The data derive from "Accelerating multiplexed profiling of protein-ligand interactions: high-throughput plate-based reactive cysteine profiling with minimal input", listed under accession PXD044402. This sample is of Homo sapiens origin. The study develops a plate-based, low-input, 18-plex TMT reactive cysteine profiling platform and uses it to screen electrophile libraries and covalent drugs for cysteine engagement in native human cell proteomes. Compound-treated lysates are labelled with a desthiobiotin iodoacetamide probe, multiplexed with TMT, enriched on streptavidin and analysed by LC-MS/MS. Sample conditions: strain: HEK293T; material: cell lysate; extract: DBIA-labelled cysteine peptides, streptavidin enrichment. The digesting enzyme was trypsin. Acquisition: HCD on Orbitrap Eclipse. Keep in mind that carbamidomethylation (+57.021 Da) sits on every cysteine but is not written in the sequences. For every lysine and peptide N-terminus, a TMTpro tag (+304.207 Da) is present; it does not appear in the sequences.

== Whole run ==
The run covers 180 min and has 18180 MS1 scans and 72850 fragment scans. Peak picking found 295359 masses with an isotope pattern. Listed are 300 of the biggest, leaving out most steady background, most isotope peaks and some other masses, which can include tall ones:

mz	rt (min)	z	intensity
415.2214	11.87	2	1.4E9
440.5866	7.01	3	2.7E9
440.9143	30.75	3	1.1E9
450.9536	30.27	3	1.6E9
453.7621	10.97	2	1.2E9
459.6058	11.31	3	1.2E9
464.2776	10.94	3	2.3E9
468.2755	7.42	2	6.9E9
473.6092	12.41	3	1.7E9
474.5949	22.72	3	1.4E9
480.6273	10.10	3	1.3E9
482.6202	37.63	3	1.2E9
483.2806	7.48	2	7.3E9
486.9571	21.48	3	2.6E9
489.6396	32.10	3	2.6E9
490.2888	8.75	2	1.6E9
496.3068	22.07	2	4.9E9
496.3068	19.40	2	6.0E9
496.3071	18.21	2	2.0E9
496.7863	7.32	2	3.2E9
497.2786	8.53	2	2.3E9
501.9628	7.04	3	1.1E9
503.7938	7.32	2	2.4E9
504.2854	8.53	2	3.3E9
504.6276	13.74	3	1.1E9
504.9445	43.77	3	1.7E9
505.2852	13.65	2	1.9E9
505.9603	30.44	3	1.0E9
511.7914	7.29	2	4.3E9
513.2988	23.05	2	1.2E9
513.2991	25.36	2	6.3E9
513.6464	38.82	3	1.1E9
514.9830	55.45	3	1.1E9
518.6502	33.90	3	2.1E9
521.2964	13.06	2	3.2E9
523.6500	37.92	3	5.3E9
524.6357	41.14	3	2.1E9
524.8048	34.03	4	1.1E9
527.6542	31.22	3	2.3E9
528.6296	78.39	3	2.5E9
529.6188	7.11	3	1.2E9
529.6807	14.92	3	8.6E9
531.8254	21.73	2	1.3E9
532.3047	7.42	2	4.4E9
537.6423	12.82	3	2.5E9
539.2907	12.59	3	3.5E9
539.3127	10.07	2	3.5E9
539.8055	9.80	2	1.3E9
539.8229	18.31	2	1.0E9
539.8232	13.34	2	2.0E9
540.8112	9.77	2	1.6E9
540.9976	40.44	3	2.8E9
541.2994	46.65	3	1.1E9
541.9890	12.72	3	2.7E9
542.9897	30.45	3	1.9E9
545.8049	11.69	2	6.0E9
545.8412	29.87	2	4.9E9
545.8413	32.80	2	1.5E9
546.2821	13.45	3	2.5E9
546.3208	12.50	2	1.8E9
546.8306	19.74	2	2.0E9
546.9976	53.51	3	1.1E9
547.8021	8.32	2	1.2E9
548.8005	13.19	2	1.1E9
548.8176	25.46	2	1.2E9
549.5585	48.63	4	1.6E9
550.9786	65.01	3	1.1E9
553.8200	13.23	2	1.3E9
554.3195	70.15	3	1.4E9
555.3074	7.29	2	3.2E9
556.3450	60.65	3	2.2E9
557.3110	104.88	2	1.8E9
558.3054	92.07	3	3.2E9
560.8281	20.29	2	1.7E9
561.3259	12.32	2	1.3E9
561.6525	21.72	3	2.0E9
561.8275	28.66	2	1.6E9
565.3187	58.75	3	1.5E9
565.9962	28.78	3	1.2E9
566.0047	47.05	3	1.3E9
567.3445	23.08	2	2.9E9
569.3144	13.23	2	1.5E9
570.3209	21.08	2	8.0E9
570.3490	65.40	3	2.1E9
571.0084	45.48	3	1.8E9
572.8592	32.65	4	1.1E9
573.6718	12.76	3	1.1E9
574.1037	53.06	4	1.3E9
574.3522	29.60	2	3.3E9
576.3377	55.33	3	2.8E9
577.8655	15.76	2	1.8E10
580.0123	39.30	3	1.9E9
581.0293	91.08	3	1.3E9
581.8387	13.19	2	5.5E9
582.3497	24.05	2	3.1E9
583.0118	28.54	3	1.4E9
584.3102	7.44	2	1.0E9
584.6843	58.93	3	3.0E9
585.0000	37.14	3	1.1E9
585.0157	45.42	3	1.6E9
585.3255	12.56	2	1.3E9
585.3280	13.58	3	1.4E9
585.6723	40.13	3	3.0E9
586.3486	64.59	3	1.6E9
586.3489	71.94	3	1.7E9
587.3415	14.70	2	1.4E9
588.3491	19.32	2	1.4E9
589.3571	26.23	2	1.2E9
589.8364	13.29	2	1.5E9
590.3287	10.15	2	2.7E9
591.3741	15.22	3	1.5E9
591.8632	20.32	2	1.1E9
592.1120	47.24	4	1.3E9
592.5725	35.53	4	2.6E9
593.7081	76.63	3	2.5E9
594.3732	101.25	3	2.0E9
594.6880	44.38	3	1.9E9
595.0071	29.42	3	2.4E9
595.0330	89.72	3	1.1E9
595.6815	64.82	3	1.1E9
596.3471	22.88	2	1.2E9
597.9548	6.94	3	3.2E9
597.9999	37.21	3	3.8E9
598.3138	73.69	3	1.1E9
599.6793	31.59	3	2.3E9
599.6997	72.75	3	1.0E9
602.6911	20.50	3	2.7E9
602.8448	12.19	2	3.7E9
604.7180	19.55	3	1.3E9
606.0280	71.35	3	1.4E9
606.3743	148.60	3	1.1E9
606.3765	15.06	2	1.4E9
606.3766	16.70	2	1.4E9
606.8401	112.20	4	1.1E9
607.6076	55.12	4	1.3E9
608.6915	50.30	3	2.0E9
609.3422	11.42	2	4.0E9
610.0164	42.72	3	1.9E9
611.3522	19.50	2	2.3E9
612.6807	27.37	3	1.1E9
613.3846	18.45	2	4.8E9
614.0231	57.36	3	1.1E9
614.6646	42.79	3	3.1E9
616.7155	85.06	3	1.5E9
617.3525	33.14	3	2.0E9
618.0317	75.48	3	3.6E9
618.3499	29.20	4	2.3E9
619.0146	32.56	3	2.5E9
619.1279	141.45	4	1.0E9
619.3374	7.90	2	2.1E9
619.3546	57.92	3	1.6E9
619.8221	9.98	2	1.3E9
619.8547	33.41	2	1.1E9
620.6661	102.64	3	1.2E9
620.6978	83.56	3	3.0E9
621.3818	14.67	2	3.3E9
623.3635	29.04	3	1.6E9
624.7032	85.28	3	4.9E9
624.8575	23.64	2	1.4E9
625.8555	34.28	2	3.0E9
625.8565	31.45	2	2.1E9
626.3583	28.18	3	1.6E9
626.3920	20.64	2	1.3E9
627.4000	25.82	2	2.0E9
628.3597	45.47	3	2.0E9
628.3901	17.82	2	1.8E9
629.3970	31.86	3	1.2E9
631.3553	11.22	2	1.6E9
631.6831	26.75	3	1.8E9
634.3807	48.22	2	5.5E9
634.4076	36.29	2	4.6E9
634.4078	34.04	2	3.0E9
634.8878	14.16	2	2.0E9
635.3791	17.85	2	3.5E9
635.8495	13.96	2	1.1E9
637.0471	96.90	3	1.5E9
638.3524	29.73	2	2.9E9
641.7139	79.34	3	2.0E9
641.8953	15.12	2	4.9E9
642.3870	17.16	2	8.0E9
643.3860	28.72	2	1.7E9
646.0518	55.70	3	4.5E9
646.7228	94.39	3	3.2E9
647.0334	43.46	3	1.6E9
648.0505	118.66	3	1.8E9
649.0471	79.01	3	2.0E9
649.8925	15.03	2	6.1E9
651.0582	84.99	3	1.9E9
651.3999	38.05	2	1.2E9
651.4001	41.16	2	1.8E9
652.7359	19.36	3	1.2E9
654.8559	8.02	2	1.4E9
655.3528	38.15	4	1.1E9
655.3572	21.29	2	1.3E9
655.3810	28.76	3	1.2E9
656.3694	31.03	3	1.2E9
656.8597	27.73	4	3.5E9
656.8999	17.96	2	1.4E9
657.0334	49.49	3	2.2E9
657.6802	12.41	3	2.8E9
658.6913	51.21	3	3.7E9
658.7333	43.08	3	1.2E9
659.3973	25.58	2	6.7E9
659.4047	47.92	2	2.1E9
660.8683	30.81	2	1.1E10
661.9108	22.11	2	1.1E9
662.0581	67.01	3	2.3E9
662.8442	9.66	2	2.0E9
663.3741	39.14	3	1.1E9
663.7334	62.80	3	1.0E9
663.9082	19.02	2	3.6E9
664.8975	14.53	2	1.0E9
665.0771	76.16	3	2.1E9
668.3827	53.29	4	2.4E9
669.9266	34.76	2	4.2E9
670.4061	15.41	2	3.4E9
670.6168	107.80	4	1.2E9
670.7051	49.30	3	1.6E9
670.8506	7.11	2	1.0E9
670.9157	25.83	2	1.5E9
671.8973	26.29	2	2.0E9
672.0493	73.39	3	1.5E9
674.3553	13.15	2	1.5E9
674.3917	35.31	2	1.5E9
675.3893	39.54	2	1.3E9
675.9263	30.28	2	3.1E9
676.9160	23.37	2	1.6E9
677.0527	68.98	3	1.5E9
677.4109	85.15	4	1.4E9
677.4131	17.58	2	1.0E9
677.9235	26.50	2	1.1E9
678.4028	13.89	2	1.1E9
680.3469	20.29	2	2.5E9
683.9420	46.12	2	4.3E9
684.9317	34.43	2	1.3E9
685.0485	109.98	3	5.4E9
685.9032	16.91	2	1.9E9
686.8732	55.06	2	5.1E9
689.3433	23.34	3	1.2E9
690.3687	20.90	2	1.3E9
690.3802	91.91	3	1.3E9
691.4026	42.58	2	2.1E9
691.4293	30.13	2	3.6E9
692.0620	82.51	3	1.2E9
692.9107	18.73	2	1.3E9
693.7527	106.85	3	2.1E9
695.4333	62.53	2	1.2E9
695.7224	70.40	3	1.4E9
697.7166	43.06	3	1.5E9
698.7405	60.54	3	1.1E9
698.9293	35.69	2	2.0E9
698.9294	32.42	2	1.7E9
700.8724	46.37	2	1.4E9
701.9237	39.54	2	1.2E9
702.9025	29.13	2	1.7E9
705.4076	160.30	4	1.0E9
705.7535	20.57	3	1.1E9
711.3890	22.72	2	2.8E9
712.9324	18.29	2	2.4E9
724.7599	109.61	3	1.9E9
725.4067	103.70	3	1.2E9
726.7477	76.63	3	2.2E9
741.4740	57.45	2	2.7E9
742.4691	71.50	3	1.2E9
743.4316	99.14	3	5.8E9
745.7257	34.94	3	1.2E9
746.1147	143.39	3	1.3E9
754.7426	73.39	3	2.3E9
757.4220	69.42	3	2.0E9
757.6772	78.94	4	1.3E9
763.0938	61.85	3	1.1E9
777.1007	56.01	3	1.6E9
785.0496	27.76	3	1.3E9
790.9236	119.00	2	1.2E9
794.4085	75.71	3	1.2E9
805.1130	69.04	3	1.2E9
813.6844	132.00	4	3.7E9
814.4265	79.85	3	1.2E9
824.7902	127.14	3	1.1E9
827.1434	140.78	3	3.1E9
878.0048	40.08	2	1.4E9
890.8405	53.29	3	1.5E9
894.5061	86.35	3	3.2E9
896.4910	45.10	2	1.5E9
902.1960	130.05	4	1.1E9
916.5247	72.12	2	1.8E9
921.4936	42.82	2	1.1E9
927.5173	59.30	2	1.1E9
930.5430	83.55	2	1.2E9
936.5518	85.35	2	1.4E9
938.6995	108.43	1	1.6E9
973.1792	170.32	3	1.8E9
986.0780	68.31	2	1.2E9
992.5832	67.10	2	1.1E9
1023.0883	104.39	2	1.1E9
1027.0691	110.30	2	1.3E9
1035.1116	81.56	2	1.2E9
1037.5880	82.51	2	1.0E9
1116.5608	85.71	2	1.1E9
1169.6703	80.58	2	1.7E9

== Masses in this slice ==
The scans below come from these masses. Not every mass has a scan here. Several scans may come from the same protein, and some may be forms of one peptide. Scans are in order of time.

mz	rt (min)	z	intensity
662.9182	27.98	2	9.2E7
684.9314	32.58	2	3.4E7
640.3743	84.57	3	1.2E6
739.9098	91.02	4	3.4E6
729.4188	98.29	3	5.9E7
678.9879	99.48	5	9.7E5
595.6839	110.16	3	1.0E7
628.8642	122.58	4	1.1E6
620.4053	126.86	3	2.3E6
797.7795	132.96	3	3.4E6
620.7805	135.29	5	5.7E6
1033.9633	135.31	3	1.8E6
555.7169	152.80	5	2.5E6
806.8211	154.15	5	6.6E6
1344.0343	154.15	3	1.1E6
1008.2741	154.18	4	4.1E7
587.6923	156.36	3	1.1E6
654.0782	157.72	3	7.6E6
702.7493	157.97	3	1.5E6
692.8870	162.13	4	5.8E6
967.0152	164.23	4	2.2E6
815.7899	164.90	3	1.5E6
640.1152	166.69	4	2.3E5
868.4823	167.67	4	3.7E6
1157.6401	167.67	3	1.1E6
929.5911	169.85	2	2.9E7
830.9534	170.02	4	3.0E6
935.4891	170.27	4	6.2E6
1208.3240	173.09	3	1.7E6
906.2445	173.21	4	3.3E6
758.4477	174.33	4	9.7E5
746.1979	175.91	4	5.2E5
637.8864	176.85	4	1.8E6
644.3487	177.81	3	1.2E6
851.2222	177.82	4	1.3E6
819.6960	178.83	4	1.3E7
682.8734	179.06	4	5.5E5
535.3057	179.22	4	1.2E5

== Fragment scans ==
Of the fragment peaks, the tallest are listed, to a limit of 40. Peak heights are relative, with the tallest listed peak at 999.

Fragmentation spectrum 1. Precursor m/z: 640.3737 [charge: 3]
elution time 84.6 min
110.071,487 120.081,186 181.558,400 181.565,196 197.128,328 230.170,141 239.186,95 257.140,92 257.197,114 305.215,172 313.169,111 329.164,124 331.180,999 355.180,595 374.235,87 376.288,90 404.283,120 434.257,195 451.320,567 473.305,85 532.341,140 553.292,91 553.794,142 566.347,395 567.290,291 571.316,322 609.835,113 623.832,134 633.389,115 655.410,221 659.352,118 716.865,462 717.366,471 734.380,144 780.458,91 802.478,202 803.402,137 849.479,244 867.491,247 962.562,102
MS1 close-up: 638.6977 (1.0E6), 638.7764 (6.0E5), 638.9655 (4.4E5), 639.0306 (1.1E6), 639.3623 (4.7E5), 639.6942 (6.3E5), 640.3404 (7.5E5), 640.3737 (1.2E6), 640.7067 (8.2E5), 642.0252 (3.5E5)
Peptide candidates: {"VQTFSIHFGFK": 0.99}
From: Cell division control protein 45 homolog (CDC45, O75419)
Annotation:
mz,ion
110.071,Imm-H
120.081,Imm-F
305.215,whole tag
376.288,a1
404.283,b1
451.320,y1
532.341,b2
633.389,b3
655.410,y3
780.458,b4
802.478,y4
849.479,b5-H2O
867.491,b5
962.562,b6-H2O

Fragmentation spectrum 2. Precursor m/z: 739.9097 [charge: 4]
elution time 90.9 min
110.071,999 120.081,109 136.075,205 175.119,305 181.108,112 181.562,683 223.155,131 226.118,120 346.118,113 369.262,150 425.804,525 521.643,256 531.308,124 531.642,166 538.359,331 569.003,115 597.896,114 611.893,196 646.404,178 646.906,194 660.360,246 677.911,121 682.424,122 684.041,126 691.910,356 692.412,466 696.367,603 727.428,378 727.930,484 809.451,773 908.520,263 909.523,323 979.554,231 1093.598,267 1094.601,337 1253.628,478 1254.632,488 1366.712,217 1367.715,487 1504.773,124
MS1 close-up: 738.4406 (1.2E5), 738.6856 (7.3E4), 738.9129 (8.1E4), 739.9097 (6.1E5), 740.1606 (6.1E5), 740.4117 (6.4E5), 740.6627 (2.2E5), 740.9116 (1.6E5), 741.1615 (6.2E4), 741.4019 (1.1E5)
Peptide candidates: {"KLPQFCAHLCNAVIGYLSTR": 0.99}
From: Nucleolar protein 9 (NOP9, Q86U38)
Annotation:
mz,ion
110.071,Imm-H
120.081,Imm-F
136.075,Imm-Y
175.119,y1
226.118,int. PQ
346.118,int. CNA
369.262,b1++
425.804,b2++
538.359,b4++
611.893,b5++
691.910,b6++
692.412,b6++ 13C
696.367,y6
727.428,b7++
727.930,b7++ 13C
809.451,y7
908.520,y8
979.554,y9
1093.598,y10
1094.601,y10 13C
1253.628,y11
1254.632,y11 13C
1366.712,y12

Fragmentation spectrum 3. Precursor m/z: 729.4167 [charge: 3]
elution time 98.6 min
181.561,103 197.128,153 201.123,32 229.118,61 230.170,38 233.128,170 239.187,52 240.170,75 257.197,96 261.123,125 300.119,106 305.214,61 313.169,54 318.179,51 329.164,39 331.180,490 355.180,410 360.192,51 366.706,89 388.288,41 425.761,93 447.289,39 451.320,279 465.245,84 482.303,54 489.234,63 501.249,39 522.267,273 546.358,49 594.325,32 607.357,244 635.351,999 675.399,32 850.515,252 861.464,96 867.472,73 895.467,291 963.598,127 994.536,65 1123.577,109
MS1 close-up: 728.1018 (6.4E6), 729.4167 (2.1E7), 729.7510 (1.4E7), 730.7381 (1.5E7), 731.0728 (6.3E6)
Peptide candidates: {"IADFVLVWEEDLK picked at isotope +1": 0.30, "LDGIFLELGSEEQK": 0.05, "another sequence or form": 0.65}
From: Anoctamin-7 (ANO7, Q6IWH7), if the peptide is right
Annotation under the best match:
mz,ion
305.214,whole tag
451.320,y1
850.515,b5
963.598,b6
1123.577,y6

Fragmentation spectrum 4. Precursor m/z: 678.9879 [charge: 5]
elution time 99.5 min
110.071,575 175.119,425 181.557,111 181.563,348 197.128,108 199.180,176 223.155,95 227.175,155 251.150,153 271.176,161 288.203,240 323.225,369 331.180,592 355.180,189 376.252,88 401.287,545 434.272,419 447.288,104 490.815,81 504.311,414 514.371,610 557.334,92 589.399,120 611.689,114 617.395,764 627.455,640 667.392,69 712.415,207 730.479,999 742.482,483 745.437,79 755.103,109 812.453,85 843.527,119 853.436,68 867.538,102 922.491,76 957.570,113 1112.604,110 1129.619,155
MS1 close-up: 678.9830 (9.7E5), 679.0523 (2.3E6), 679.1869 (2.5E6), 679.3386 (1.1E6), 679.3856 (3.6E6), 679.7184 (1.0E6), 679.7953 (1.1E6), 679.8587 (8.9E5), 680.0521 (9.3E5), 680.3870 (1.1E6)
Peptide candidates: no reliable match

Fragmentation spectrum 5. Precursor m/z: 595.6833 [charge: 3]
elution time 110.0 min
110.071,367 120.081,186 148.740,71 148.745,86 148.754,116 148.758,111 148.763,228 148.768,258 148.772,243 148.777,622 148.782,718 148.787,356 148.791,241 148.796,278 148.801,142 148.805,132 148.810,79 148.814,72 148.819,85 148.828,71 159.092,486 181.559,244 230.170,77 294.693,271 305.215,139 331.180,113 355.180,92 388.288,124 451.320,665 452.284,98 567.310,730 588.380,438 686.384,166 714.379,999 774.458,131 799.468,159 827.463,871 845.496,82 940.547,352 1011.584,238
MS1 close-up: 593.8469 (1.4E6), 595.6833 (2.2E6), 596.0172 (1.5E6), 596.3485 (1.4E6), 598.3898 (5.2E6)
Peptide candidates: {"FDFLLAWHK": 0.99}
From: Ribonuclease P protein subunit p40 (RPP40, O75818)
Annotation:
mz,ion
110.071,Imm-H
120.081,Imm-F
159.092,Imm-W
294.693,y2++
305.215,whole tag
451.320,y1
452.284,b1
567.310,b2
588.380,y2
686.384,a3
714.379,b3
774.458,y3
799.468,a4
827.463,b4
845.496,y4
940.547,b5
1011.584,b6

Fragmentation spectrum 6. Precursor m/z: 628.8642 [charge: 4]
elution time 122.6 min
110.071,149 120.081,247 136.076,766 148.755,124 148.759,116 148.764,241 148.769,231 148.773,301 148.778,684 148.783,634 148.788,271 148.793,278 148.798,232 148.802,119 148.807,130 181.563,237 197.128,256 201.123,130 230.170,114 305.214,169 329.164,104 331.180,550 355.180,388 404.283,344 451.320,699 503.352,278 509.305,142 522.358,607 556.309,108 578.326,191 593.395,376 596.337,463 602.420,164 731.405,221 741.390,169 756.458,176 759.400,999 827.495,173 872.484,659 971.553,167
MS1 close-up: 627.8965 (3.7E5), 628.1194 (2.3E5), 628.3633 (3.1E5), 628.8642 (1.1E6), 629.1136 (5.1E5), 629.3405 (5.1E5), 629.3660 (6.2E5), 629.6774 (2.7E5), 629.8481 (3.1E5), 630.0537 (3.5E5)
Peptide candidates: {"GFSYLVTGVTTVGVAYAAK": 0.99}
From: Putative cytochrome b-c1 complex subunit Rieske-like protein 1 (UQCRFS1P1, P0C7P4) (or a close relative)
Annotation:
mz,ion
120.081,Imm-F
136.076,Imm-Y
201.123,int. VT
305.214,whole tag
451.320,y1
509.305,b2
522.358,y2
578.326,b3-H2O
593.395,y3
596.337,b3
731.405,a4
741.390,b4-H2O
756.458,y4
759.400,b4
827.495,y5
872.484,b5
971.553,b6

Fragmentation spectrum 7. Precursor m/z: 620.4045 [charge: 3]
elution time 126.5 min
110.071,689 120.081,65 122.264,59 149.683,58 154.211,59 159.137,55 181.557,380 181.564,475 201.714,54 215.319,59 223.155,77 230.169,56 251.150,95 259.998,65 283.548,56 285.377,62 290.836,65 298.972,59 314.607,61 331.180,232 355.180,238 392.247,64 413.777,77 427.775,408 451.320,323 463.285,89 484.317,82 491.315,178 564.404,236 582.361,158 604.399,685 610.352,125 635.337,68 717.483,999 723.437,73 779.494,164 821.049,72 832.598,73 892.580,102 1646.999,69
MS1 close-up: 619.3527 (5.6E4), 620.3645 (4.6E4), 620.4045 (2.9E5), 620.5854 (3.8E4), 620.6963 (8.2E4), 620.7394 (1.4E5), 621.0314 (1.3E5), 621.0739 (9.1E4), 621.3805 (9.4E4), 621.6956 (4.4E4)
Peptide candidates: {"SVILHLLSQLK": 0.99}
From: Oxysterol-binding protein-related protein 11 (OSBPL11, Q9BXB4)
Annotation:
mz,ion
110.071,Imm-H
223.155,int. LH-CO
251.150,int. LH
392.247,b1
427.775,b5++
451.320,y1
484.317,b6++
491.315,b2
564.404,y2
604.399,b3
717.483,b4
779.494,y4
892.580,y5

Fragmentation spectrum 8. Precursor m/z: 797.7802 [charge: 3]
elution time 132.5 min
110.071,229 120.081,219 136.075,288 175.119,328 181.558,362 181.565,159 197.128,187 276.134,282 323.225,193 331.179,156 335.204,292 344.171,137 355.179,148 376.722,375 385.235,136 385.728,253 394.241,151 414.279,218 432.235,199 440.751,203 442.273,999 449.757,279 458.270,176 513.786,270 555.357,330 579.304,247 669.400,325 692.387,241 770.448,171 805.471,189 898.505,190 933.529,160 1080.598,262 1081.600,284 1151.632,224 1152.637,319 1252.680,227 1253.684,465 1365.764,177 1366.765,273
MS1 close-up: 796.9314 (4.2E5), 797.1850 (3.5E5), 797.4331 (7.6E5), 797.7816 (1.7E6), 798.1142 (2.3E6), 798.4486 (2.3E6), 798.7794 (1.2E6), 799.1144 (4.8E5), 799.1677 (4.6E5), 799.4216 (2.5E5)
Peptide candidates: {"HLNTQQLTAFQLLFAWR": 0.99}
From: Exosome complex component 10 (EXOSC10, Q01780)
Annotation:
mz,ion
110.071,Imm-H
120.081,Imm-F
175.119,y1
276.134,int. FQ
335.204,b3++
344.171,y2-NH3
376.722,b4-H2O++
385.728,b4++
414.279,a1
432.235,y3
440.751,b5-H2O++
442.273,b1
449.757,b5++
513.786,b6++
555.357,b2
579.304,y4
669.400,b3
692.387,y5
770.448,b4
805.471,y6
898.505,b5
933.529,y7
1080.598,y8
1081.600,y8 13C
1151.632,y9
1152.637,y9 13C
1252.680,y10
1365.764,y11
1366.765,y11 13C

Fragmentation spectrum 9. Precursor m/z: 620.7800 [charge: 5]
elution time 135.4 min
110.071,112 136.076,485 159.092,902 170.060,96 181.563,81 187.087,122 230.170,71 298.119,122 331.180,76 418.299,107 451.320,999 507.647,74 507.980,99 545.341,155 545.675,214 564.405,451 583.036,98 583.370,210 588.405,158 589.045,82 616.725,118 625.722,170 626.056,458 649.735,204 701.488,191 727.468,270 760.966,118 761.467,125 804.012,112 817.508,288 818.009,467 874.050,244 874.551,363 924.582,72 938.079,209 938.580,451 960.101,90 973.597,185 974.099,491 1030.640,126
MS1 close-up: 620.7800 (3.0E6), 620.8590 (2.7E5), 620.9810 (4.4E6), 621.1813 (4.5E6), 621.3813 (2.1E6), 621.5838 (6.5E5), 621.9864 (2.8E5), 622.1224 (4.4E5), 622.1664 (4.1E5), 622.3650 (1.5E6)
Peptide candidates: {"LLGIHTQTRPVIIQALWQYIK": 0.99}
From: SWI/SNF-related matrix-associated actin-dependent regulator of chromatin subfamily D member 1 (SMARCD1, Q96GM5)
Annotation:
mz,ion
110.071,Imm-H
136.076,Imm-Y
159.092,Imm-W
418.299,b1
451.320,y1
507.647,b11+++
507.980,b11+++ 13C
545.341,b12+++
545.675,b12+++ 13C
564.405,y2
583.036,b13+++
588.405,b3
625.722,b14+++
701.488,b4
727.468,y3
760.966,b11++
761.467,b11++ 13C
817.508,b12++
818.009,b12++ 13C
874.050,b13++
874.551,b13++ 13C
938.079,b14++
938.580,b14++ 13C
973.597,b15++

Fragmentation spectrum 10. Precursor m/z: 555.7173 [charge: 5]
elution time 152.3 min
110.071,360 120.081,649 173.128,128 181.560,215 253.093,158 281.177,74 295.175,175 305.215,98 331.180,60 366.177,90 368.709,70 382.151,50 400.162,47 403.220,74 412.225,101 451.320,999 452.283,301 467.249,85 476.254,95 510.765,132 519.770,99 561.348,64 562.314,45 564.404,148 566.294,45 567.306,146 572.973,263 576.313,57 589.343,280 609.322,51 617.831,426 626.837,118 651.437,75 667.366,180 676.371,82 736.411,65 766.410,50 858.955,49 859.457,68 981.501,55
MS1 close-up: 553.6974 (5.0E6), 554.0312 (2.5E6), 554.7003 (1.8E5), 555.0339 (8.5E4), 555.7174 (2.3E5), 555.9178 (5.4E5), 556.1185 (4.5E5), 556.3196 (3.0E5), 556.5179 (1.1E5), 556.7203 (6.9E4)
Peptide candidates: {"FHFSQSLTVIHDFLFSLK": 0.99}
From: FAS-associated factor 2 (FAF2, Q96CS3)
Annotation:
mz,ion
110.071,Imm-H
120.081,Imm-F
253.093,int. HD
295.175,b2++
305.215,whole tag
366.177,int. IHD
368.709,b3++
400.162,int. HDF
403.220,b4-H2O++
412.225,b4++
451.320,y1
452.283,b1
467.249,b5-H2O++
476.254,b5++
510.765,b6-H2O++
519.770,b6++
561.348,a2
564.404,y2
567.306,b7-H2O++
572.973,b12+++
576.313,b7++
589.343,b2
617.831,b8-H2O++
626.837,b8++
651.437,y3
667.366,b9-H2O++
676.371,b9++
736.411,b3
858.955,b12++
859.457,b12++ 13C

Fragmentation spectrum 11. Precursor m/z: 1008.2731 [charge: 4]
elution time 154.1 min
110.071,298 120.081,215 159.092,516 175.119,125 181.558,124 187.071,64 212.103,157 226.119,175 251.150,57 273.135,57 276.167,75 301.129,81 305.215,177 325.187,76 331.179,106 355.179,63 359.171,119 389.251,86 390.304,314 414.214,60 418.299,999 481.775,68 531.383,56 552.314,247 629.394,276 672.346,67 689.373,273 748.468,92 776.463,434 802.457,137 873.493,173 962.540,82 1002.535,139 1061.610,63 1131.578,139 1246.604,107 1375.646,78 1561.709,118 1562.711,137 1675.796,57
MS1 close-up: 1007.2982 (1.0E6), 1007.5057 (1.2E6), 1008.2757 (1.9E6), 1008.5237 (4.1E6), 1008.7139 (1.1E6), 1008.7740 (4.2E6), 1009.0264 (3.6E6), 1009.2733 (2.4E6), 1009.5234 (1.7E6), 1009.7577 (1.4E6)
Peptide candidates: {"IPNFWVTTFVNHPQVSALLGEEDEEALHYLTR": 0.99}
From: Protein SET (SET, Q01105)
Annotation:
mz,ion
110.071,Imm-H
120.081,Imm-F
159.092,Imm-W
175.119,y1
187.071,int. GE
212.103,int. PN
226.119,int. PQ
251.150,int. LH
273.135,int. HY-CO
276.167,y2
301.129,int. HY
305.215,whole tag
325.187,int. PQV
359.171,int. PNF
389.251,y3
390.304,a1
414.214,int. LHY
418.299,b1
552.314,y4
629.394,b3
672.346,y5-NH3
689.373,y5
748.468,a4
776.463,b4
802.457,y6
873.493,y7
962.540,b5
1002.535,y8
1061.610,b6
1131.578,y9
1246.604,y10
1375.646,y11
1561.709,y13
1562.711,y13 13C

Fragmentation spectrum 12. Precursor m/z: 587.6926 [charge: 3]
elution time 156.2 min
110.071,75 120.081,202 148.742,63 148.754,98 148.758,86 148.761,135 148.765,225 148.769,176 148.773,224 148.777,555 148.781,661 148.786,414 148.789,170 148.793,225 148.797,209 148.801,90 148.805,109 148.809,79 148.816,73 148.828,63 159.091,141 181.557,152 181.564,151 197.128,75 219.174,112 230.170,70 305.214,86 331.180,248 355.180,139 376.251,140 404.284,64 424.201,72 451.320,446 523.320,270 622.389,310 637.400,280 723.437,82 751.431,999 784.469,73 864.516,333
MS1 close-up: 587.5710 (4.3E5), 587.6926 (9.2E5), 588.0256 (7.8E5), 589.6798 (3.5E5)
Peptide candidates: {"AFVELLFWK": 0.99}
From: Protein timeless homolog (TIMELESS, Q9UNS1)
Annotation:
mz,ion
120.081,Imm-F
159.091,Imm-W
305.214,whole tag
376.251,b1
451.320,y1
523.320,b2
622.389,b3
637.400,y2
723.437,a4
751.431,b4
784.469,y3
864.516,b5

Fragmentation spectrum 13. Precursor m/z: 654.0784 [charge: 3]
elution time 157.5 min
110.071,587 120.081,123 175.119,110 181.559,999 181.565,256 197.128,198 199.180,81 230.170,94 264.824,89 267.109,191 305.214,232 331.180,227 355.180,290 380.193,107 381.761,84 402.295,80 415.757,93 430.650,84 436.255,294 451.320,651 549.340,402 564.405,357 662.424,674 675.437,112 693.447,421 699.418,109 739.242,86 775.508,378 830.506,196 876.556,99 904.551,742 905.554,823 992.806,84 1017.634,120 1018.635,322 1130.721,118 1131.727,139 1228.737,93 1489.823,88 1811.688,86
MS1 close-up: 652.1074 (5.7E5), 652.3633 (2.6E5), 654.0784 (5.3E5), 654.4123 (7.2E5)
Peptide candidates: {"MLLLEILHEIK": 0.99}
From: ERO1-like protein alpha (ERO1A, Q96HE7)
Annotation:
mz,ion
110.071,Imm-H
267.109,int. HE
305.214,whole tag
380.193,int. LHE
415.757,y4++
436.255,b1
451.320,y1
549.340,b2
564.405,y2
662.424,b3
675.437,y3-H2O
693.447,y3
775.508,b4
830.506,y4
876.556,a5
904.551,b5
905.554,b5 13C
1017.634,b6
1130.721,b7
1131.727,b7 13C

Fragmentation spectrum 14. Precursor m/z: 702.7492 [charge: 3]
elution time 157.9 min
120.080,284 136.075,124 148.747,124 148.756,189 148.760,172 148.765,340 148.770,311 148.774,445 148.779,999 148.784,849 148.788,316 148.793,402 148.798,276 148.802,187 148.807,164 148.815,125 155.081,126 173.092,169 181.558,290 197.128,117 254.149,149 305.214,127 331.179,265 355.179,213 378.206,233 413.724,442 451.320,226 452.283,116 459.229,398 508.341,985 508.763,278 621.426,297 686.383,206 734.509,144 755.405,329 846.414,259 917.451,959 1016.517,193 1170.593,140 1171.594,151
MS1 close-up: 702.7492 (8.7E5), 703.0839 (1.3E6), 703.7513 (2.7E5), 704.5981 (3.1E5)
Peptide candidates: {"FSFCAVATLALLGK": 0.99}
From: Geranylgeranyl transferase type-2 subunit beta (RABGGTB, P53611)
Annotation:
mz,ion
120.080,Imm-F
305.214,whole tag
451.320,y1
452.283,b1
508.341,y2
621.426,y3
686.383,b3
734.509,y4
846.414,b4
917.451,b5
1016.517,b6
1170.593,b8-H2O
1171.594,b8-H2O 13C

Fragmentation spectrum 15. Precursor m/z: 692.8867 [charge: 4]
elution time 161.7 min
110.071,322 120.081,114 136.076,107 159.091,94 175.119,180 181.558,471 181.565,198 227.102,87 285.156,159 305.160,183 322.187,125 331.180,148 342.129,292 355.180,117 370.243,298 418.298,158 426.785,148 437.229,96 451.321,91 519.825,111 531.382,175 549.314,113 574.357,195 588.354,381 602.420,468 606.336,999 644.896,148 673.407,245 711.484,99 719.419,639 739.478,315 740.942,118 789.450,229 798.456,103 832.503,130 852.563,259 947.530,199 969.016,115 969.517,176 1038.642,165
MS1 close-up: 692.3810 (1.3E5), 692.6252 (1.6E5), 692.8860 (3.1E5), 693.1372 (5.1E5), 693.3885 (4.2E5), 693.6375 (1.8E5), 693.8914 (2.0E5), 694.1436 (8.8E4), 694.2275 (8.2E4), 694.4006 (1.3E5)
Peptide candidates: {"ILAHLWHLGYSPEDIIGNIFR": 0.99}
From: Replication factor C subunit 2 (RFC2, P35250)
Annotation:
mz,ion
110.071,Imm-H
120.081,Imm-F
136.076,Imm-Y
159.091,Imm-W
175.119,y1
227.102,int. PE
285.156,int. IGN
305.160,y2-NH3
322.187,y2
342.129,int. PED
370.243,b4++
418.298,b1
426.785,b5++
437.229,int. HLW
519.825,b6++
531.382,b2
549.314,y4
588.354,b7++
602.420,b3
606.336,y5
644.896,b8++
673.407,b9++
711.484,a4
719.419,y6
739.478,b4
789.450,b11-H2O++
798.456,b11++
832.503,y7
852.563,b5
947.530,y8
969.016,b14++
969.517,b14++ 13C
1038.642,b6

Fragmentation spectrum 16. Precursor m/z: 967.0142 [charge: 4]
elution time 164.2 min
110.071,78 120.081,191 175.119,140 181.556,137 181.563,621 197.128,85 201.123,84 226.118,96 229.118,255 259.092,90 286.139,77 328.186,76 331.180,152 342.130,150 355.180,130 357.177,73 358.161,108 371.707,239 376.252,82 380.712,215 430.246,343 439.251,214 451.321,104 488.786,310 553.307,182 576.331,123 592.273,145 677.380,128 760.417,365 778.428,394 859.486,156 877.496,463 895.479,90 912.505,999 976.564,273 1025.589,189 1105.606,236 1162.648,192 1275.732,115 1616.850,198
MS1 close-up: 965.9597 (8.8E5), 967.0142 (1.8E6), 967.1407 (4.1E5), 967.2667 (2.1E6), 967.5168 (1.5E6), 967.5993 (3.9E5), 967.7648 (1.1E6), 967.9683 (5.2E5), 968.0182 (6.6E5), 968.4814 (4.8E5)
Peptide candidates: {"AAETTVVEVEEIVDIGAFAPEDIHIPQIYVHR": 0.90}
From: Succinyl-CoA:3-ketoacid coenzyme A transferase 1, mitochondrial (OXCT1, P55809)
Annotation:
mz,ion
110.071,Imm-H
120.081,Imm-F
175.119,y1
201.123,int. TV
226.118,int. PQ
229.118,int. VE
259.092,int. EE
286.139,int. DIG
328.186,int. VVE
342.130,int. PED
357.177,int. DIGA
358.161,int. EVE
376.252,b1
576.331,b3
592.273,int. PEDIH
677.380,b4
778.428,b5
859.486,b6-H2O
877.496,b6
895.479,y7-NH3
912.505,y7
976.564,b7
1025.589,y8
1105.606,b8
1162.648,y9
1275.732,y10
1616.850,y13

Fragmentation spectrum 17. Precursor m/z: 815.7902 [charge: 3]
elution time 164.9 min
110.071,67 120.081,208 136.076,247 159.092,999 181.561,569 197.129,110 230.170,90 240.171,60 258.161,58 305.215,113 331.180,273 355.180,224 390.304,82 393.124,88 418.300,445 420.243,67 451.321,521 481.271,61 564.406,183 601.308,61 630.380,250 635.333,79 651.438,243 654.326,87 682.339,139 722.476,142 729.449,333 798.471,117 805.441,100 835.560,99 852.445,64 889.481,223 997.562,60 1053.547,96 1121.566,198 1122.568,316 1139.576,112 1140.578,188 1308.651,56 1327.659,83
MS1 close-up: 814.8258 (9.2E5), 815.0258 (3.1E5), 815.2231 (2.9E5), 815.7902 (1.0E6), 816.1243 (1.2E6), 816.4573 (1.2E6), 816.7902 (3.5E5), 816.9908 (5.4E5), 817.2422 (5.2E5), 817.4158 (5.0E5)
Peptide candidates: {"LPDVCYSWWVLASLK": 0.99}
From: Geranylgeranyl transferase type-2 subunit beta (RABGGTB, P53611)
Annotation:
mz,ion
136.076,Imm-Y
159.092,Imm-W
305.215,whole tag
390.304,a1
418.300,b1
451.321,y1
564.406,y2
630.380,b3
651.438,y3
722.476,y4
729.449,b4
835.560,y5
889.481,b5
1121.566,b7-H2O
1139.576,b7

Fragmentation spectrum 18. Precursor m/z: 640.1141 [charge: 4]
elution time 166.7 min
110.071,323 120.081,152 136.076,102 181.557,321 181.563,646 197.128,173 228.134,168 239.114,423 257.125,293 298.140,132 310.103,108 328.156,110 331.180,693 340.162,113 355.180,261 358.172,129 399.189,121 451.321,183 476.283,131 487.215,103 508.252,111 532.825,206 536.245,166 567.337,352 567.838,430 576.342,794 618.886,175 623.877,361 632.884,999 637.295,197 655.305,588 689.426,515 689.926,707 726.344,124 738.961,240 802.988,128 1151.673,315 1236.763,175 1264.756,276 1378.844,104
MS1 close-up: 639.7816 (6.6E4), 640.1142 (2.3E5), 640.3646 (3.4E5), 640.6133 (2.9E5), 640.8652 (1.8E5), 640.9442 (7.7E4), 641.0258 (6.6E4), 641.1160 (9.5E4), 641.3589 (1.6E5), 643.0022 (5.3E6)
Peptide candidates: {"RLETFLSLLVQNLAPAETHT": 0.99}
From: Inositol polyphosphate 1-phosphatase (INPP1, P49441)
Annotation:
mz,ion
110.071,Imm-H
120.081,Imm-F
228.134,int. VQ
239.114,y2-H2O
257.125,y2
298.140,int. PAE
328.156,y6++
340.162,y3-H2O
358.172,y3
399.189,int. PAET
476.283,b5++
487.215,y4
532.825,b6++
536.245,int. PAETH
567.337,b7-H2O++
567.838,b7-H2O++ 13C
576.342,b7++
623.877,b8-H2O++
632.884,b8++
637.295,y6-H2O
655.305,y6
689.426,b9++
689.926,b9++ 13C
726.344,y7
738.961,b10++
802.988,b11++
1151.673,b7
1236.763,a8
1264.756,b8

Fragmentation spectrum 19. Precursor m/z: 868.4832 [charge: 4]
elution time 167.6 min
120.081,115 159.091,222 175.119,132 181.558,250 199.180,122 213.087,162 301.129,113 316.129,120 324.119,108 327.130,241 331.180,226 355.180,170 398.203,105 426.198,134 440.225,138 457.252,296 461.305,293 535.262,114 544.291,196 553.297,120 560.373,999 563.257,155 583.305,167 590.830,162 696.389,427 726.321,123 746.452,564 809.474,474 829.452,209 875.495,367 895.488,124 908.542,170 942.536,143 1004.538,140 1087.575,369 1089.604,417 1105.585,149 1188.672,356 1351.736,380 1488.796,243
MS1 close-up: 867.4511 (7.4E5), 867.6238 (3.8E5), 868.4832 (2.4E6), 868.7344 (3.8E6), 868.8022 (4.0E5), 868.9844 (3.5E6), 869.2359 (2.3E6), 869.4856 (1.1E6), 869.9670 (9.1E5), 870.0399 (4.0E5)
Peptide candidates: {"GVVWEETIILLPDNVHYVFLSATIPNAR": 0.99}
From: Exosome RNA helicase MTR4 (MTREX, P42285)
Annotation:
mz,ion
120.081,Imm-F
159.091,Imm-W
175.119,y1
213.087,int. PD
301.129,int. HY
316.129,int. WE
327.130,int. PDN
426.198,int. PDNV
440.225,y4-NH3
457.252,y4
461.305,b2
560.373,b3
563.257,int. PDNVH
726.321,int. PDNVHY
746.452,b4
829.452,y8
875.495,b5
942.536,y9
1004.538,b6
1087.575,b7-H2O
1089.604,y10
1105.585,b7
1188.672,y11
1351.736,y12
1488.796,y13

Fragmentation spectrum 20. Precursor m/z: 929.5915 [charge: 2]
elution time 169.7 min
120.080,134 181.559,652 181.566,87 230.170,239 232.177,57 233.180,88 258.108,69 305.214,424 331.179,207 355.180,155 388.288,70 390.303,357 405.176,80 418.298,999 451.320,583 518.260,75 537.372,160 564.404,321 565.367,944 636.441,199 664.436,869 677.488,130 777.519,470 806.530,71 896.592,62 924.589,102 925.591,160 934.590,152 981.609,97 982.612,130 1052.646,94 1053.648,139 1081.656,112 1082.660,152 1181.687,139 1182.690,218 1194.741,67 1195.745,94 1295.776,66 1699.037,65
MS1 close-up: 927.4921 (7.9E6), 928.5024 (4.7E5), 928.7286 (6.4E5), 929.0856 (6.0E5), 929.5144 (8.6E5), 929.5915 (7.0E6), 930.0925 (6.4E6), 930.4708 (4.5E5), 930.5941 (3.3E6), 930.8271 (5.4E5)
Peptide candidates: {"LFVLFGAEILK": 0.99}
From: Transaldolase (TALDO1, P37837)
Annotation:
mz,ion
120.080,Imm-F
258.108,int. GAE
305.214,whole tag
390.303,a1
405.176,int. FGAE
418.298,b1
451.320,y1
537.372,a2
564.404,y2
565.367,b2
636.441,a3
664.436,b3
677.488,y3
777.519,b4
806.530,y4
896.592,a5
924.589,b5
934.590,y6
981.609,b6
1052.646,b7
1081.656,y7
1181.687,b8
1194.741,y8
1195.745,y8 13C

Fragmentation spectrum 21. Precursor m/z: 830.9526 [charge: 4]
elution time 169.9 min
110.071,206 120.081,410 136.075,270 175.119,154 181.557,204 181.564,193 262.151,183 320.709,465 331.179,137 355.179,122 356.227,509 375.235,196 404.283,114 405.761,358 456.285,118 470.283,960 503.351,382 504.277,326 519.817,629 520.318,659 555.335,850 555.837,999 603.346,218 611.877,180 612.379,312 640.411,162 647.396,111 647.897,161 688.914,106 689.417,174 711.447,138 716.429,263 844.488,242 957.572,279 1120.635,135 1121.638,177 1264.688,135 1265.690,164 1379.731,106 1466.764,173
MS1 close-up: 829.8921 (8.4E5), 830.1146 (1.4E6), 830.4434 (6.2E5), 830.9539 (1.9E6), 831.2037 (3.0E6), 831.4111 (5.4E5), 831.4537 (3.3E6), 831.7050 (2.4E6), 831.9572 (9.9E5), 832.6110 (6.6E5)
Peptide candidates: {"VVHAVEVALATFNAESNGSYLQLVEISR": 0.99}
From: Alpha-2-HS-glycoprotein (AHSG, P12763, Bos taurus), a common contaminant
Annotation:
mz,ion
110.071,Imm-H
120.081,Imm-F
136.075,Imm-Y
175.119,y1
262.151,y2
320.709,b3++
356.227,b4++
375.235,y3
404.283,b1
405.761,b5++
470.283,b6++
503.351,b2
504.277,y4
519.817,b7++
520.318,b7++ 13C
555.335,b8++
555.837,b8++ 13C
603.346,y5
611.877,b9++
640.411,b3
647.396,b10++
647.897,b10++ 13C
688.914,b11-H2O++
689.417,b11-H2O++ 13C
711.447,b4
716.429,y6
844.488,y7
957.572,y8
1120.635,y9
1121.638,y9 13C
1264.688,y11
1265.690,y11 13C

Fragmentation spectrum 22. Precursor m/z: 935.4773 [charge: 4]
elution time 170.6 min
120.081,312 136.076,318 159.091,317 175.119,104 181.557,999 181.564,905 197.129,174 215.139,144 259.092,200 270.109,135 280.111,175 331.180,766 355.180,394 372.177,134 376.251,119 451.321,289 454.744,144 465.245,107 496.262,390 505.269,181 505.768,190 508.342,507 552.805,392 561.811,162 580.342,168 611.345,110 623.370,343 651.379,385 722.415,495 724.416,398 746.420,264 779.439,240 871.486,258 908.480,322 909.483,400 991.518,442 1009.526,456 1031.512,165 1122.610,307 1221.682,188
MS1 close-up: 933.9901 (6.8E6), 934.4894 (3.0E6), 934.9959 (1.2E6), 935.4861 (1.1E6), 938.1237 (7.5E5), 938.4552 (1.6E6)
Peptide candidates: {"AFGAAGETIVIEELLDGEEVSCLCFTDGK": 0.99}
From: Trifunctional purine biosynthetic protein adenosine-3 (GART, P22102)
Annotation:
mz,ion
120.081,Imm-F
197.129,int. TI-H2O
215.139,int. TI
259.092,int. EE
372.177,int. IEE
376.251,b1
451.321,y1
508.342,y2
580.342,b3
623.370,y3
651.379,b4
722.415,b5
724.416,y4
779.439,b6
871.486,y5
908.480,b7
991.518,b8-H2O
1009.526,b8
1031.512,y6
1122.610,b9
1221.682,b10

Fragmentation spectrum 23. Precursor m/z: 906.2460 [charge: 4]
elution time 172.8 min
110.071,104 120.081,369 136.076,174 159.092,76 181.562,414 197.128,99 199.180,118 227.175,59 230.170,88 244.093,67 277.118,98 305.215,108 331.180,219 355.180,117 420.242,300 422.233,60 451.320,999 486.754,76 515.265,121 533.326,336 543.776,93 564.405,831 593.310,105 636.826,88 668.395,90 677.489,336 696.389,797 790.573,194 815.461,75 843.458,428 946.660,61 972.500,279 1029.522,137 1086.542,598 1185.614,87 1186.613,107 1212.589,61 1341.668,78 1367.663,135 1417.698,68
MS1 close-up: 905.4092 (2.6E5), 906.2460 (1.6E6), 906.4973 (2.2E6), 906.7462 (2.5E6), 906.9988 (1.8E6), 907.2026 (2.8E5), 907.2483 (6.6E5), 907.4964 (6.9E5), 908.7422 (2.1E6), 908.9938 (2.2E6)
Peptide candidates: {"DLYFEGGVSSVYLWDLDHGFAGVILIK": 0.99}
From: F-actin-capping protein subunit beta (CAPZB, P47756)
Annotation:
mz,ion
110.071,Imm-H
120.081,Imm-F
136.076,Imm-Y
159.092,Imm-W
199.180,int. IL-CO
227.175,int. IL
244.093,int. EGG
277.118,int. FE
305.215,whole tag
420.242,b1
451.320,y1
533.326,b2
564.405,y2
668.395,a3
677.489,y3
696.389,b3
790.573,y4
815.461,a4
843.458,b4
946.660,y6
972.500,b5
1029.522,b6
1086.542,b7
1185.614,b8
1186.613,b8 13C
1341.668,b10-H2O

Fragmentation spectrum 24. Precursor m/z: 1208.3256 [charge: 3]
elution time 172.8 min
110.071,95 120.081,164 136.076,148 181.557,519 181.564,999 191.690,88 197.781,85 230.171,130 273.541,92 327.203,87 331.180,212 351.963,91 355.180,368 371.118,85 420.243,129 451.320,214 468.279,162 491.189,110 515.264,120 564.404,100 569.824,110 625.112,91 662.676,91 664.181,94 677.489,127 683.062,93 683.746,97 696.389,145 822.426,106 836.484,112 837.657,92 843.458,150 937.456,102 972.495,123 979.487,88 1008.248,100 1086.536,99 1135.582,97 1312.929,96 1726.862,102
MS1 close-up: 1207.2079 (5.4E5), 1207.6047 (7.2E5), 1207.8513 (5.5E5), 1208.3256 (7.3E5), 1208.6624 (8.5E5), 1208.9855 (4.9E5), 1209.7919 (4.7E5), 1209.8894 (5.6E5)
Peptide candidates: {"DLYFEGGVSSVYLWDLDHGFAGVILIK picked at isotope +1": 0.90}
From: F-actin-capping protein subunit beta (CAPZB, P47756)
Annotation:
mz,ion
110.071,Imm-H
120.081,Imm-F
136.076,Imm-Y
420.243,b1
451.320,y1
564.404,y2
677.489,y3
696.389,b3
843.458,b4
972.495,b5
1086.536,b7

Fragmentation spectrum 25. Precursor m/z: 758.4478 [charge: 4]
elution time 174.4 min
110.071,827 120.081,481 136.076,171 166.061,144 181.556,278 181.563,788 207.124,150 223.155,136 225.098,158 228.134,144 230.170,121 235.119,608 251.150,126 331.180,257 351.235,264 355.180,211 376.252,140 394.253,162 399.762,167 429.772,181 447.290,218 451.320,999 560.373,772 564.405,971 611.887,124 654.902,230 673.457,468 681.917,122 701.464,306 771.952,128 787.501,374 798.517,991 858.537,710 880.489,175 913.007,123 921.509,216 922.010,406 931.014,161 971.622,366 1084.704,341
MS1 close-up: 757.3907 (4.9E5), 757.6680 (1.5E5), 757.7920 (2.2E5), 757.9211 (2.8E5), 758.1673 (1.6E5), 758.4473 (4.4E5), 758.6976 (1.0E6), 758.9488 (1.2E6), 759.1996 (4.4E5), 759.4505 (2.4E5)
Peptide candidates: {"AALLNAILHSAYSETFLLPHLK": 0.99}
From: Nucleolar protein 11 (NOL11, Q9H8H0)
Annotation:
mz,ion
110.071,Imm-H
120.081,Imm-F
136.076,Imm-Y
207.124,int. PH-CO
223.155,int. LH-CO
225.098,int. HS
228.134,int. LN
235.119,int. PH
251.150,int. LH
351.235,y3++
376.252,b1
399.762,y4++
447.290,b2
451.320,y1
560.373,b3
564.405,y2
654.902,b10++
673.457,b4
701.464,y3
771.952,b12++
787.501,b5
798.517,y4
858.537,b6
921.509,b15-H2O++
922.010,b15-H2O++ 13C
971.622,b7
1084.704,b8

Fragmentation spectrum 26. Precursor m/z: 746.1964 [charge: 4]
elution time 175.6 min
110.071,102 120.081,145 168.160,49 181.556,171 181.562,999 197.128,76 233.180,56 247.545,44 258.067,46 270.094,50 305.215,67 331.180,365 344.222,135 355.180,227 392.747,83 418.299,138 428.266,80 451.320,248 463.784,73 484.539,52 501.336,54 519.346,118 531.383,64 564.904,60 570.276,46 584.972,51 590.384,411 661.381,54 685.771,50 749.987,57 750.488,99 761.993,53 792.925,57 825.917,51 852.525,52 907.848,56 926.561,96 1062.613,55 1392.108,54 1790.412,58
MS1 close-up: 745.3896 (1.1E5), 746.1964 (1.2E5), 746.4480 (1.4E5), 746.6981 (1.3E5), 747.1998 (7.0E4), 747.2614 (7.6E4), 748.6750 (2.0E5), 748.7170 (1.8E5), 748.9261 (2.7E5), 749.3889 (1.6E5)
Peptide candidates: {"LTAPPAAFLCHLDNLLRPLLK": 0.90}
From: Non-homologous end-joining factor 1 (NHEJ1, Q9H9Q4)
Annotation:
mz,ion
110.071,Imm-H
120.081,Imm-F
305.215,whole tag
418.299,b1
451.320,y1
501.336,b2-H2O
519.346,b2
590.384,b3
749.987,y10++
750.488,y10++ 13C
926.561,b7

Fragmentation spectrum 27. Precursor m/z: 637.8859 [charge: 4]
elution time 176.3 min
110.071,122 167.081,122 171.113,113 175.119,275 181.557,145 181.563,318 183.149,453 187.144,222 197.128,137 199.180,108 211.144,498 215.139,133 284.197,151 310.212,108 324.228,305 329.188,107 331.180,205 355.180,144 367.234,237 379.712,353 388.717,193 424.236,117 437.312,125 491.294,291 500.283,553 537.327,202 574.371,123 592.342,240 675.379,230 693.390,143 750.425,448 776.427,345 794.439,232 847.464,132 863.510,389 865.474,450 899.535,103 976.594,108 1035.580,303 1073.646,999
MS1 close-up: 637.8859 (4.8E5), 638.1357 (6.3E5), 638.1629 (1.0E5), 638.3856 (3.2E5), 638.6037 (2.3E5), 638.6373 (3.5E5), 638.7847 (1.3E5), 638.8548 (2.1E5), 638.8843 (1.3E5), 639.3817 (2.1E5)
Peptide candidates: {"WTTTALGLLTIPIIIHPIDR": 0.99}
From: Mitochondrial fission process protein 1 (MTFP1, Q9UDX5)
Annotation:
mz,ion
110.071,Imm-H
171.113,int. LG
175.119,y1
183.149,int. IP-CO
187.144,int. LT-CO
197.128,int. LT-H2O
211.144,int. IP
215.139,int. LT
284.197,int. LGL
324.228,int. IPI
437.312,int. IPII
491.294,b1
500.283,y4
537.327,y9++
574.371,int. PIIIH
592.342,b2
675.379,b3-H2O
693.390,b3
750.425,y6
776.427,b4-H2O
794.439,b4
847.464,b5-H2O
863.510,y7
865.474,b5
976.594,y8
1035.580,b7
1073.646,y9

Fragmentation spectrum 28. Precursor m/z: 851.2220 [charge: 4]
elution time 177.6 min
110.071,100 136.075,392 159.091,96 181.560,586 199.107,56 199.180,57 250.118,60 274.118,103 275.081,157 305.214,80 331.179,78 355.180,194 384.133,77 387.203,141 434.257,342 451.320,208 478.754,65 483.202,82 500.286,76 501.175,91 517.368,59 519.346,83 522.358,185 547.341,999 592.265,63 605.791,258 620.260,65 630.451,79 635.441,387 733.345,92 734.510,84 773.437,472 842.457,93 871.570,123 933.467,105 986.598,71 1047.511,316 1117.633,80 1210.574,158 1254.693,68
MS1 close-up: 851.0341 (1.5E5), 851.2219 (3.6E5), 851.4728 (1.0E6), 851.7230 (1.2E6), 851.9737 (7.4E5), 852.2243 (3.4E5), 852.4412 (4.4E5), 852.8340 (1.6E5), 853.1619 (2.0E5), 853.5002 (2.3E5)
Peptide candidates: {"ELPECNYLLISWLIVHMDHVIAK": 0.99}
From: RalA-binding protein 1 (RALBP1, Q15311)
Annotation:
mz,ion
110.071,Imm-H
136.075,Imm-Y
159.091,Imm-W
274.118,int. SW
275.081,int. CN
305.214,whole tag
384.133,int. HMD
387.203,int. ISW
434.257,b1
451.320,y1
483.202,int. VHMD
500.286,int. LISW
501.175,int. PECN
519.346,a2
522.358,y2
547.341,b2
635.441,y3
734.510,y4
773.437,b4
871.570,y5
933.467,b5
986.598,y6
1047.511,b6
1117.633,y7
1210.574,b7
1254.693,y8

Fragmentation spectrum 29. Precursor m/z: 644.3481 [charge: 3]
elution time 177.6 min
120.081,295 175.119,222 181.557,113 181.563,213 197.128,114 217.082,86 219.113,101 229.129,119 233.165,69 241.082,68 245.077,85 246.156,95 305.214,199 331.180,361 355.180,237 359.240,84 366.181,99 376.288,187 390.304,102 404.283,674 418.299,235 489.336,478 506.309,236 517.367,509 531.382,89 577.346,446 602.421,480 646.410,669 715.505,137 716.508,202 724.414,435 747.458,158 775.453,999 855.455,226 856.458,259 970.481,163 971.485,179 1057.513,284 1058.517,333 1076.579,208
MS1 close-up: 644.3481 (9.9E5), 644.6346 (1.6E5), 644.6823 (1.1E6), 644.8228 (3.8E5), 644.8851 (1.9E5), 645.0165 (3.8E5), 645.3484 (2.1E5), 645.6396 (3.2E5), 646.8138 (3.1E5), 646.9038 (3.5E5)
Peptide candidates: {"VIEEVSDMFAFIAR": 0.99}
From: Prolyl endopeptidase (PREP, P48147)
Annotation:
mz,ion
120.081,Imm-F
175.119,y1
219.113,int. FA
229.129,y2-NH3
246.156,y2
305.214,whole tag
359.240,y3
366.181,int. FAF
376.288,a1
404.283,b1
506.309,y4
517.367,b2
577.346,y5
646.410,b3
724.414,y6
747.458,a4
775.453,b4
855.455,y7
970.481,y8
971.485,y8 13C
1057.513,y9
1058.517,y9 13C
1076.579,b7

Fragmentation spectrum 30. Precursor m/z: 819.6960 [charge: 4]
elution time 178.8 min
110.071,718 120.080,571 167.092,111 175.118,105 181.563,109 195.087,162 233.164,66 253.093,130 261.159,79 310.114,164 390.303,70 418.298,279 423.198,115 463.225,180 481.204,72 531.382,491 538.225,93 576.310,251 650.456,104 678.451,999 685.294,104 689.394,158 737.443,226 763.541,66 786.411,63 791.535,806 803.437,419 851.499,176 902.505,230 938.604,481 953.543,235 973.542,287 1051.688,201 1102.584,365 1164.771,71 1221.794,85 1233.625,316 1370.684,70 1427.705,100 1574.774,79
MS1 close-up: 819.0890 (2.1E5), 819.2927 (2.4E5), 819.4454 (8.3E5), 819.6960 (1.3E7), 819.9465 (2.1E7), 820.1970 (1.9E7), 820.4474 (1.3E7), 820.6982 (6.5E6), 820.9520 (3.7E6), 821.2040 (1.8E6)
Peptide candidates: {"LLFIFLLGHDIDFGHMEAVNLLSSNR": 0.99}
From: AP-2 complex subunit alpha-2 (AP2A2, O94973)
Annotation:
mz,ion
110.071,Imm-H
120.080,Imm-F
167.092,int. GH-CO
175.118,y1
195.087,int. GH
233.164,int. LF-CO
253.093,int. HD
261.159,int. LF
310.114,int. GHD
390.303,a1
418.298,b1
423.198,int. LGHD
463.225,y4
481.204,int. HDID
531.382,b2
576.310,y5
650.456,a3
678.451,b3
689.394,y6
737.443,b10++
763.541,a4
786.411,y7-NH3
791.535,b4
803.437,y7
851.499,b12++
902.505,y8
938.604,b5
953.543,b14++
973.542,y9
1051.688,b6
1102.584,y10
1164.771,b7
1221.794,b8
1233.625,y11
1370.684,y12
1427.705,y13
1574.774,y14

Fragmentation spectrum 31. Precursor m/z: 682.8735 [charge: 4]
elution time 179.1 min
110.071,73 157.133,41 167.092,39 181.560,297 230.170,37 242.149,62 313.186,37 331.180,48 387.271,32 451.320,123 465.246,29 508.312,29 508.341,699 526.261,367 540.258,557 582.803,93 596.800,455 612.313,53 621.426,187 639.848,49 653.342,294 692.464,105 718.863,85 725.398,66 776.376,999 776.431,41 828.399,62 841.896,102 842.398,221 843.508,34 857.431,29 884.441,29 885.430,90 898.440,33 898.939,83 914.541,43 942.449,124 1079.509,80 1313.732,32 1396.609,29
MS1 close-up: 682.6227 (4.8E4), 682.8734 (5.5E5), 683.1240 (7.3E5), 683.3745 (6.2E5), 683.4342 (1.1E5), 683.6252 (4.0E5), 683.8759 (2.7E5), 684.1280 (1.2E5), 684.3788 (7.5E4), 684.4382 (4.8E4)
Peptide candidates: {"CFLCGHLIMDMILQALGK": 0.99}
From: LIM domain-containing protein 1 (LIMD1, Q9UGP4)
Annotation:
mz,ion
110.071,Imm-H
242.149,int. LQ
313.186,int. LQA
451.320,y1
465.246,b1
508.341,y2
540.258,b6++
596.800,b7++
612.313,b2
621.426,y3
653.342,b8++
692.464,y4
718.863,b9++
725.398,b3
776.376,b10++
841.896,b11++
857.431,a4
885.430,b4
898.440,b12++
942.449,b5
1079.509,b6

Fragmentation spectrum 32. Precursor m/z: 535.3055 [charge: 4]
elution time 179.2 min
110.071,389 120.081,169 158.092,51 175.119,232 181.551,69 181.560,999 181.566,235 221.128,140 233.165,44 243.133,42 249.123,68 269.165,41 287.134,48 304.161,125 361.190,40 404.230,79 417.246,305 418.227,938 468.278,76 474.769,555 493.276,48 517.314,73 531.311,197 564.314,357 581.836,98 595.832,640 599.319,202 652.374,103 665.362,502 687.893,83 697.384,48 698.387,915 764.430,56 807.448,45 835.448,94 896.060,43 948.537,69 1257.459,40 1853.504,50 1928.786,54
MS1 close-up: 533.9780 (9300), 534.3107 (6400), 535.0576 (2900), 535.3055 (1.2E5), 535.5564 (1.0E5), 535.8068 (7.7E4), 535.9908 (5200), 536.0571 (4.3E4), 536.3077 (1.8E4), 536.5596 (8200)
Peptide candidates: {"YMVHLLELAVTFIER": 0.99}
From: HAUS augmin-like complex subunit 2 (HAUS2, Q9NVX0)
Annotation:
mz,ion
110.071,Imm-H
120.081,Imm-F
158.092,y1-NH3
175.119,y1
221.128,int. TF-CO
243.133,int. LE
249.123,int. TF
287.134,y2-NH3
304.161,y2
417.246,y3
418.227,b4++
468.278,b1
474.769,b5++
493.276,int. HLLE
531.311,b6++
564.314,y4
595.832,b7++
599.319,b2
652.374,b8++
665.362,y5
687.893,b9++
698.387,b3
764.430,y6
807.448,a4
835.448,b4
948.537,b5

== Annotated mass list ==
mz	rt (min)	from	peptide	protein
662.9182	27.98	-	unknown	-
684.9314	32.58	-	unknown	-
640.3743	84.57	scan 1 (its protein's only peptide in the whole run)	VQTFSIHFGFK	CDC45 (rests on one peptide)
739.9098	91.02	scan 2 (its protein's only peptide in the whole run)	KLPQFCAHLCNAVIGYLSTR	NOP9 (rests on one peptide)
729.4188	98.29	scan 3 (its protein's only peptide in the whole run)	IADFVLVWEEDLK picked at isotope +1 (only a guess)	ANO7, if the peptide is right (rests on one peptide)
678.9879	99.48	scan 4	unknown	-
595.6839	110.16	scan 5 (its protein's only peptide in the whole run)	FDFLLAWHK	RPP40 (rests on one peptide)
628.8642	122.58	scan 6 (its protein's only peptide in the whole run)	GFSYLVTGVTTVGVAYAAK	UQCRFS1P1 (or a close relative) (rests on one peptide)
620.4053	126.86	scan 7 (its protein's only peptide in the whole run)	SVILHLLSQLK	OSBPL11 (rests on one peptide)
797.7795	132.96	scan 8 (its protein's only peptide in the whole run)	HLNTQQLTAFQLLFAWR	EXOSC10 (rests on one peptide)
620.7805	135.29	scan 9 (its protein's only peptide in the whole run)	LLGIHTQTRPVIIQALWQYIK	SMARCD1 (rests on one peptide)
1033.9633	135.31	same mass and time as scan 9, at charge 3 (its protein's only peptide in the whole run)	LLGIHTQTRPVIIQALWQYIK	SMARCD1 (rests on one peptide)
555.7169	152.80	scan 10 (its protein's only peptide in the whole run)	FHFSQSLTVIHDFLFSLK	FAF2 (rests on one peptide)
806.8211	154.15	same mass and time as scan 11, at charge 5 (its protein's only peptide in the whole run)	IPNFWVTTFVNHPQVSALLGEEDEEALHYLTR	SET (rests on one peptide)
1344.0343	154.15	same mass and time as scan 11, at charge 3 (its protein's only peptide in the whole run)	IPNFWVTTFVNHPQVSALLGEEDEEALHYLTR	SET (rests on one peptide)
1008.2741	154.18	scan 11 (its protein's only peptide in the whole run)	IPNFWVTTFVNHPQVSALLGEEDEEALHYLTR	SET (rests on one peptide)
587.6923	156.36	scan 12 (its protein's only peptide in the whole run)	AFVELLFWK	TIMELESS (rests on one peptide)
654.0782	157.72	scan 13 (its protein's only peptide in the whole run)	MLLLEILHEIK	ERO1A (rests on one peptide)
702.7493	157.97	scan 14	FSFCAVATLALLGK	RABGGTB
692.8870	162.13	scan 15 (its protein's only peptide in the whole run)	ILAHLWHLGYSPEDIIGNIFR	RFC2 (rests on one peptide)
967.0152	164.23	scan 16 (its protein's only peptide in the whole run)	AAETTVVEVEEIVDIGAFAPEDIHIPQIYVHR	OXCT1 (rests on one peptide)
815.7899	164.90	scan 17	LPDVCYSWWVLASLK	RABGGTB
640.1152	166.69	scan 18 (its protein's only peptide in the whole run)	RLETFLSLLVQNLAPAETHT	INPP1 (rests on one peptide)
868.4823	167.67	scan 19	GVVWEETIILLPDNVHYVFLSATIPNAR	MTREX
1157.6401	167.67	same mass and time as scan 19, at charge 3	GVVWEETIILLPDNVHYVFLSATIPNAR	MTREX
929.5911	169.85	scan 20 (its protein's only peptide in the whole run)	LFVLFGAEILK	TALDO1 (rests on one peptide)
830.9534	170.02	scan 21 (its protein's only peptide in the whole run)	VVHAVEVALATFNAESNGSYLQLVEISR	AHSG of Bos taurus, a contaminant (rests on one peptide)
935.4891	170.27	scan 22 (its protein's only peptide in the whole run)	AFGAAGETIVIEELLDGEEVSCLCFTDGK	GART (rests on one peptide)
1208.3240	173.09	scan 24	DLYFEGGVSSVYLWDLDHGFAGVILIK picked at isotope +1	CAPZB
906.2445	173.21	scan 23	DLYFEGGVSSVYLWDLDHGFAGVILIK	CAPZB
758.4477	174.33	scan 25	AALLNAILHSAYSETFLLPHLK	NOL11
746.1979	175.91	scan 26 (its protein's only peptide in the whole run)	LTAPPAAFLCHLDNLLRPLLK	NHEJ1 (rests on one peptide)
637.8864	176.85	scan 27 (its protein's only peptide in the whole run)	WTTTALGLLTIPIIIHPIDR	MTFP1 (rests on one peptide)
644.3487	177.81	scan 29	VIEEVSDMFAFIAR	PREP
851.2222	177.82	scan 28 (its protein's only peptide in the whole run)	ELPECNYLLISWLIVHMDHVIAK	RALBP1 (rests on one peptide)
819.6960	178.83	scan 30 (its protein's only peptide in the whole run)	LLFIFLLGHDIDFGHMEAVNLLSSNR	AP2A2 (rests on one peptide)
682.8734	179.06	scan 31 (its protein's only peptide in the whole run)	CFLCGHLIMDMILQALGK	LIMD1 (rests on one peptide)
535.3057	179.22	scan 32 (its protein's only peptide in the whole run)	YMVHLLELAVTFIER	HAUS2 (rests on one peptide)

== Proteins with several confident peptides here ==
- Scans 14 and 17: 2 peptides of Geranylgeranyl transferase type-2 subunit beta (RABGGTB, P53611). These scans cover residues 145-158 and 236-250 of its 331 residues.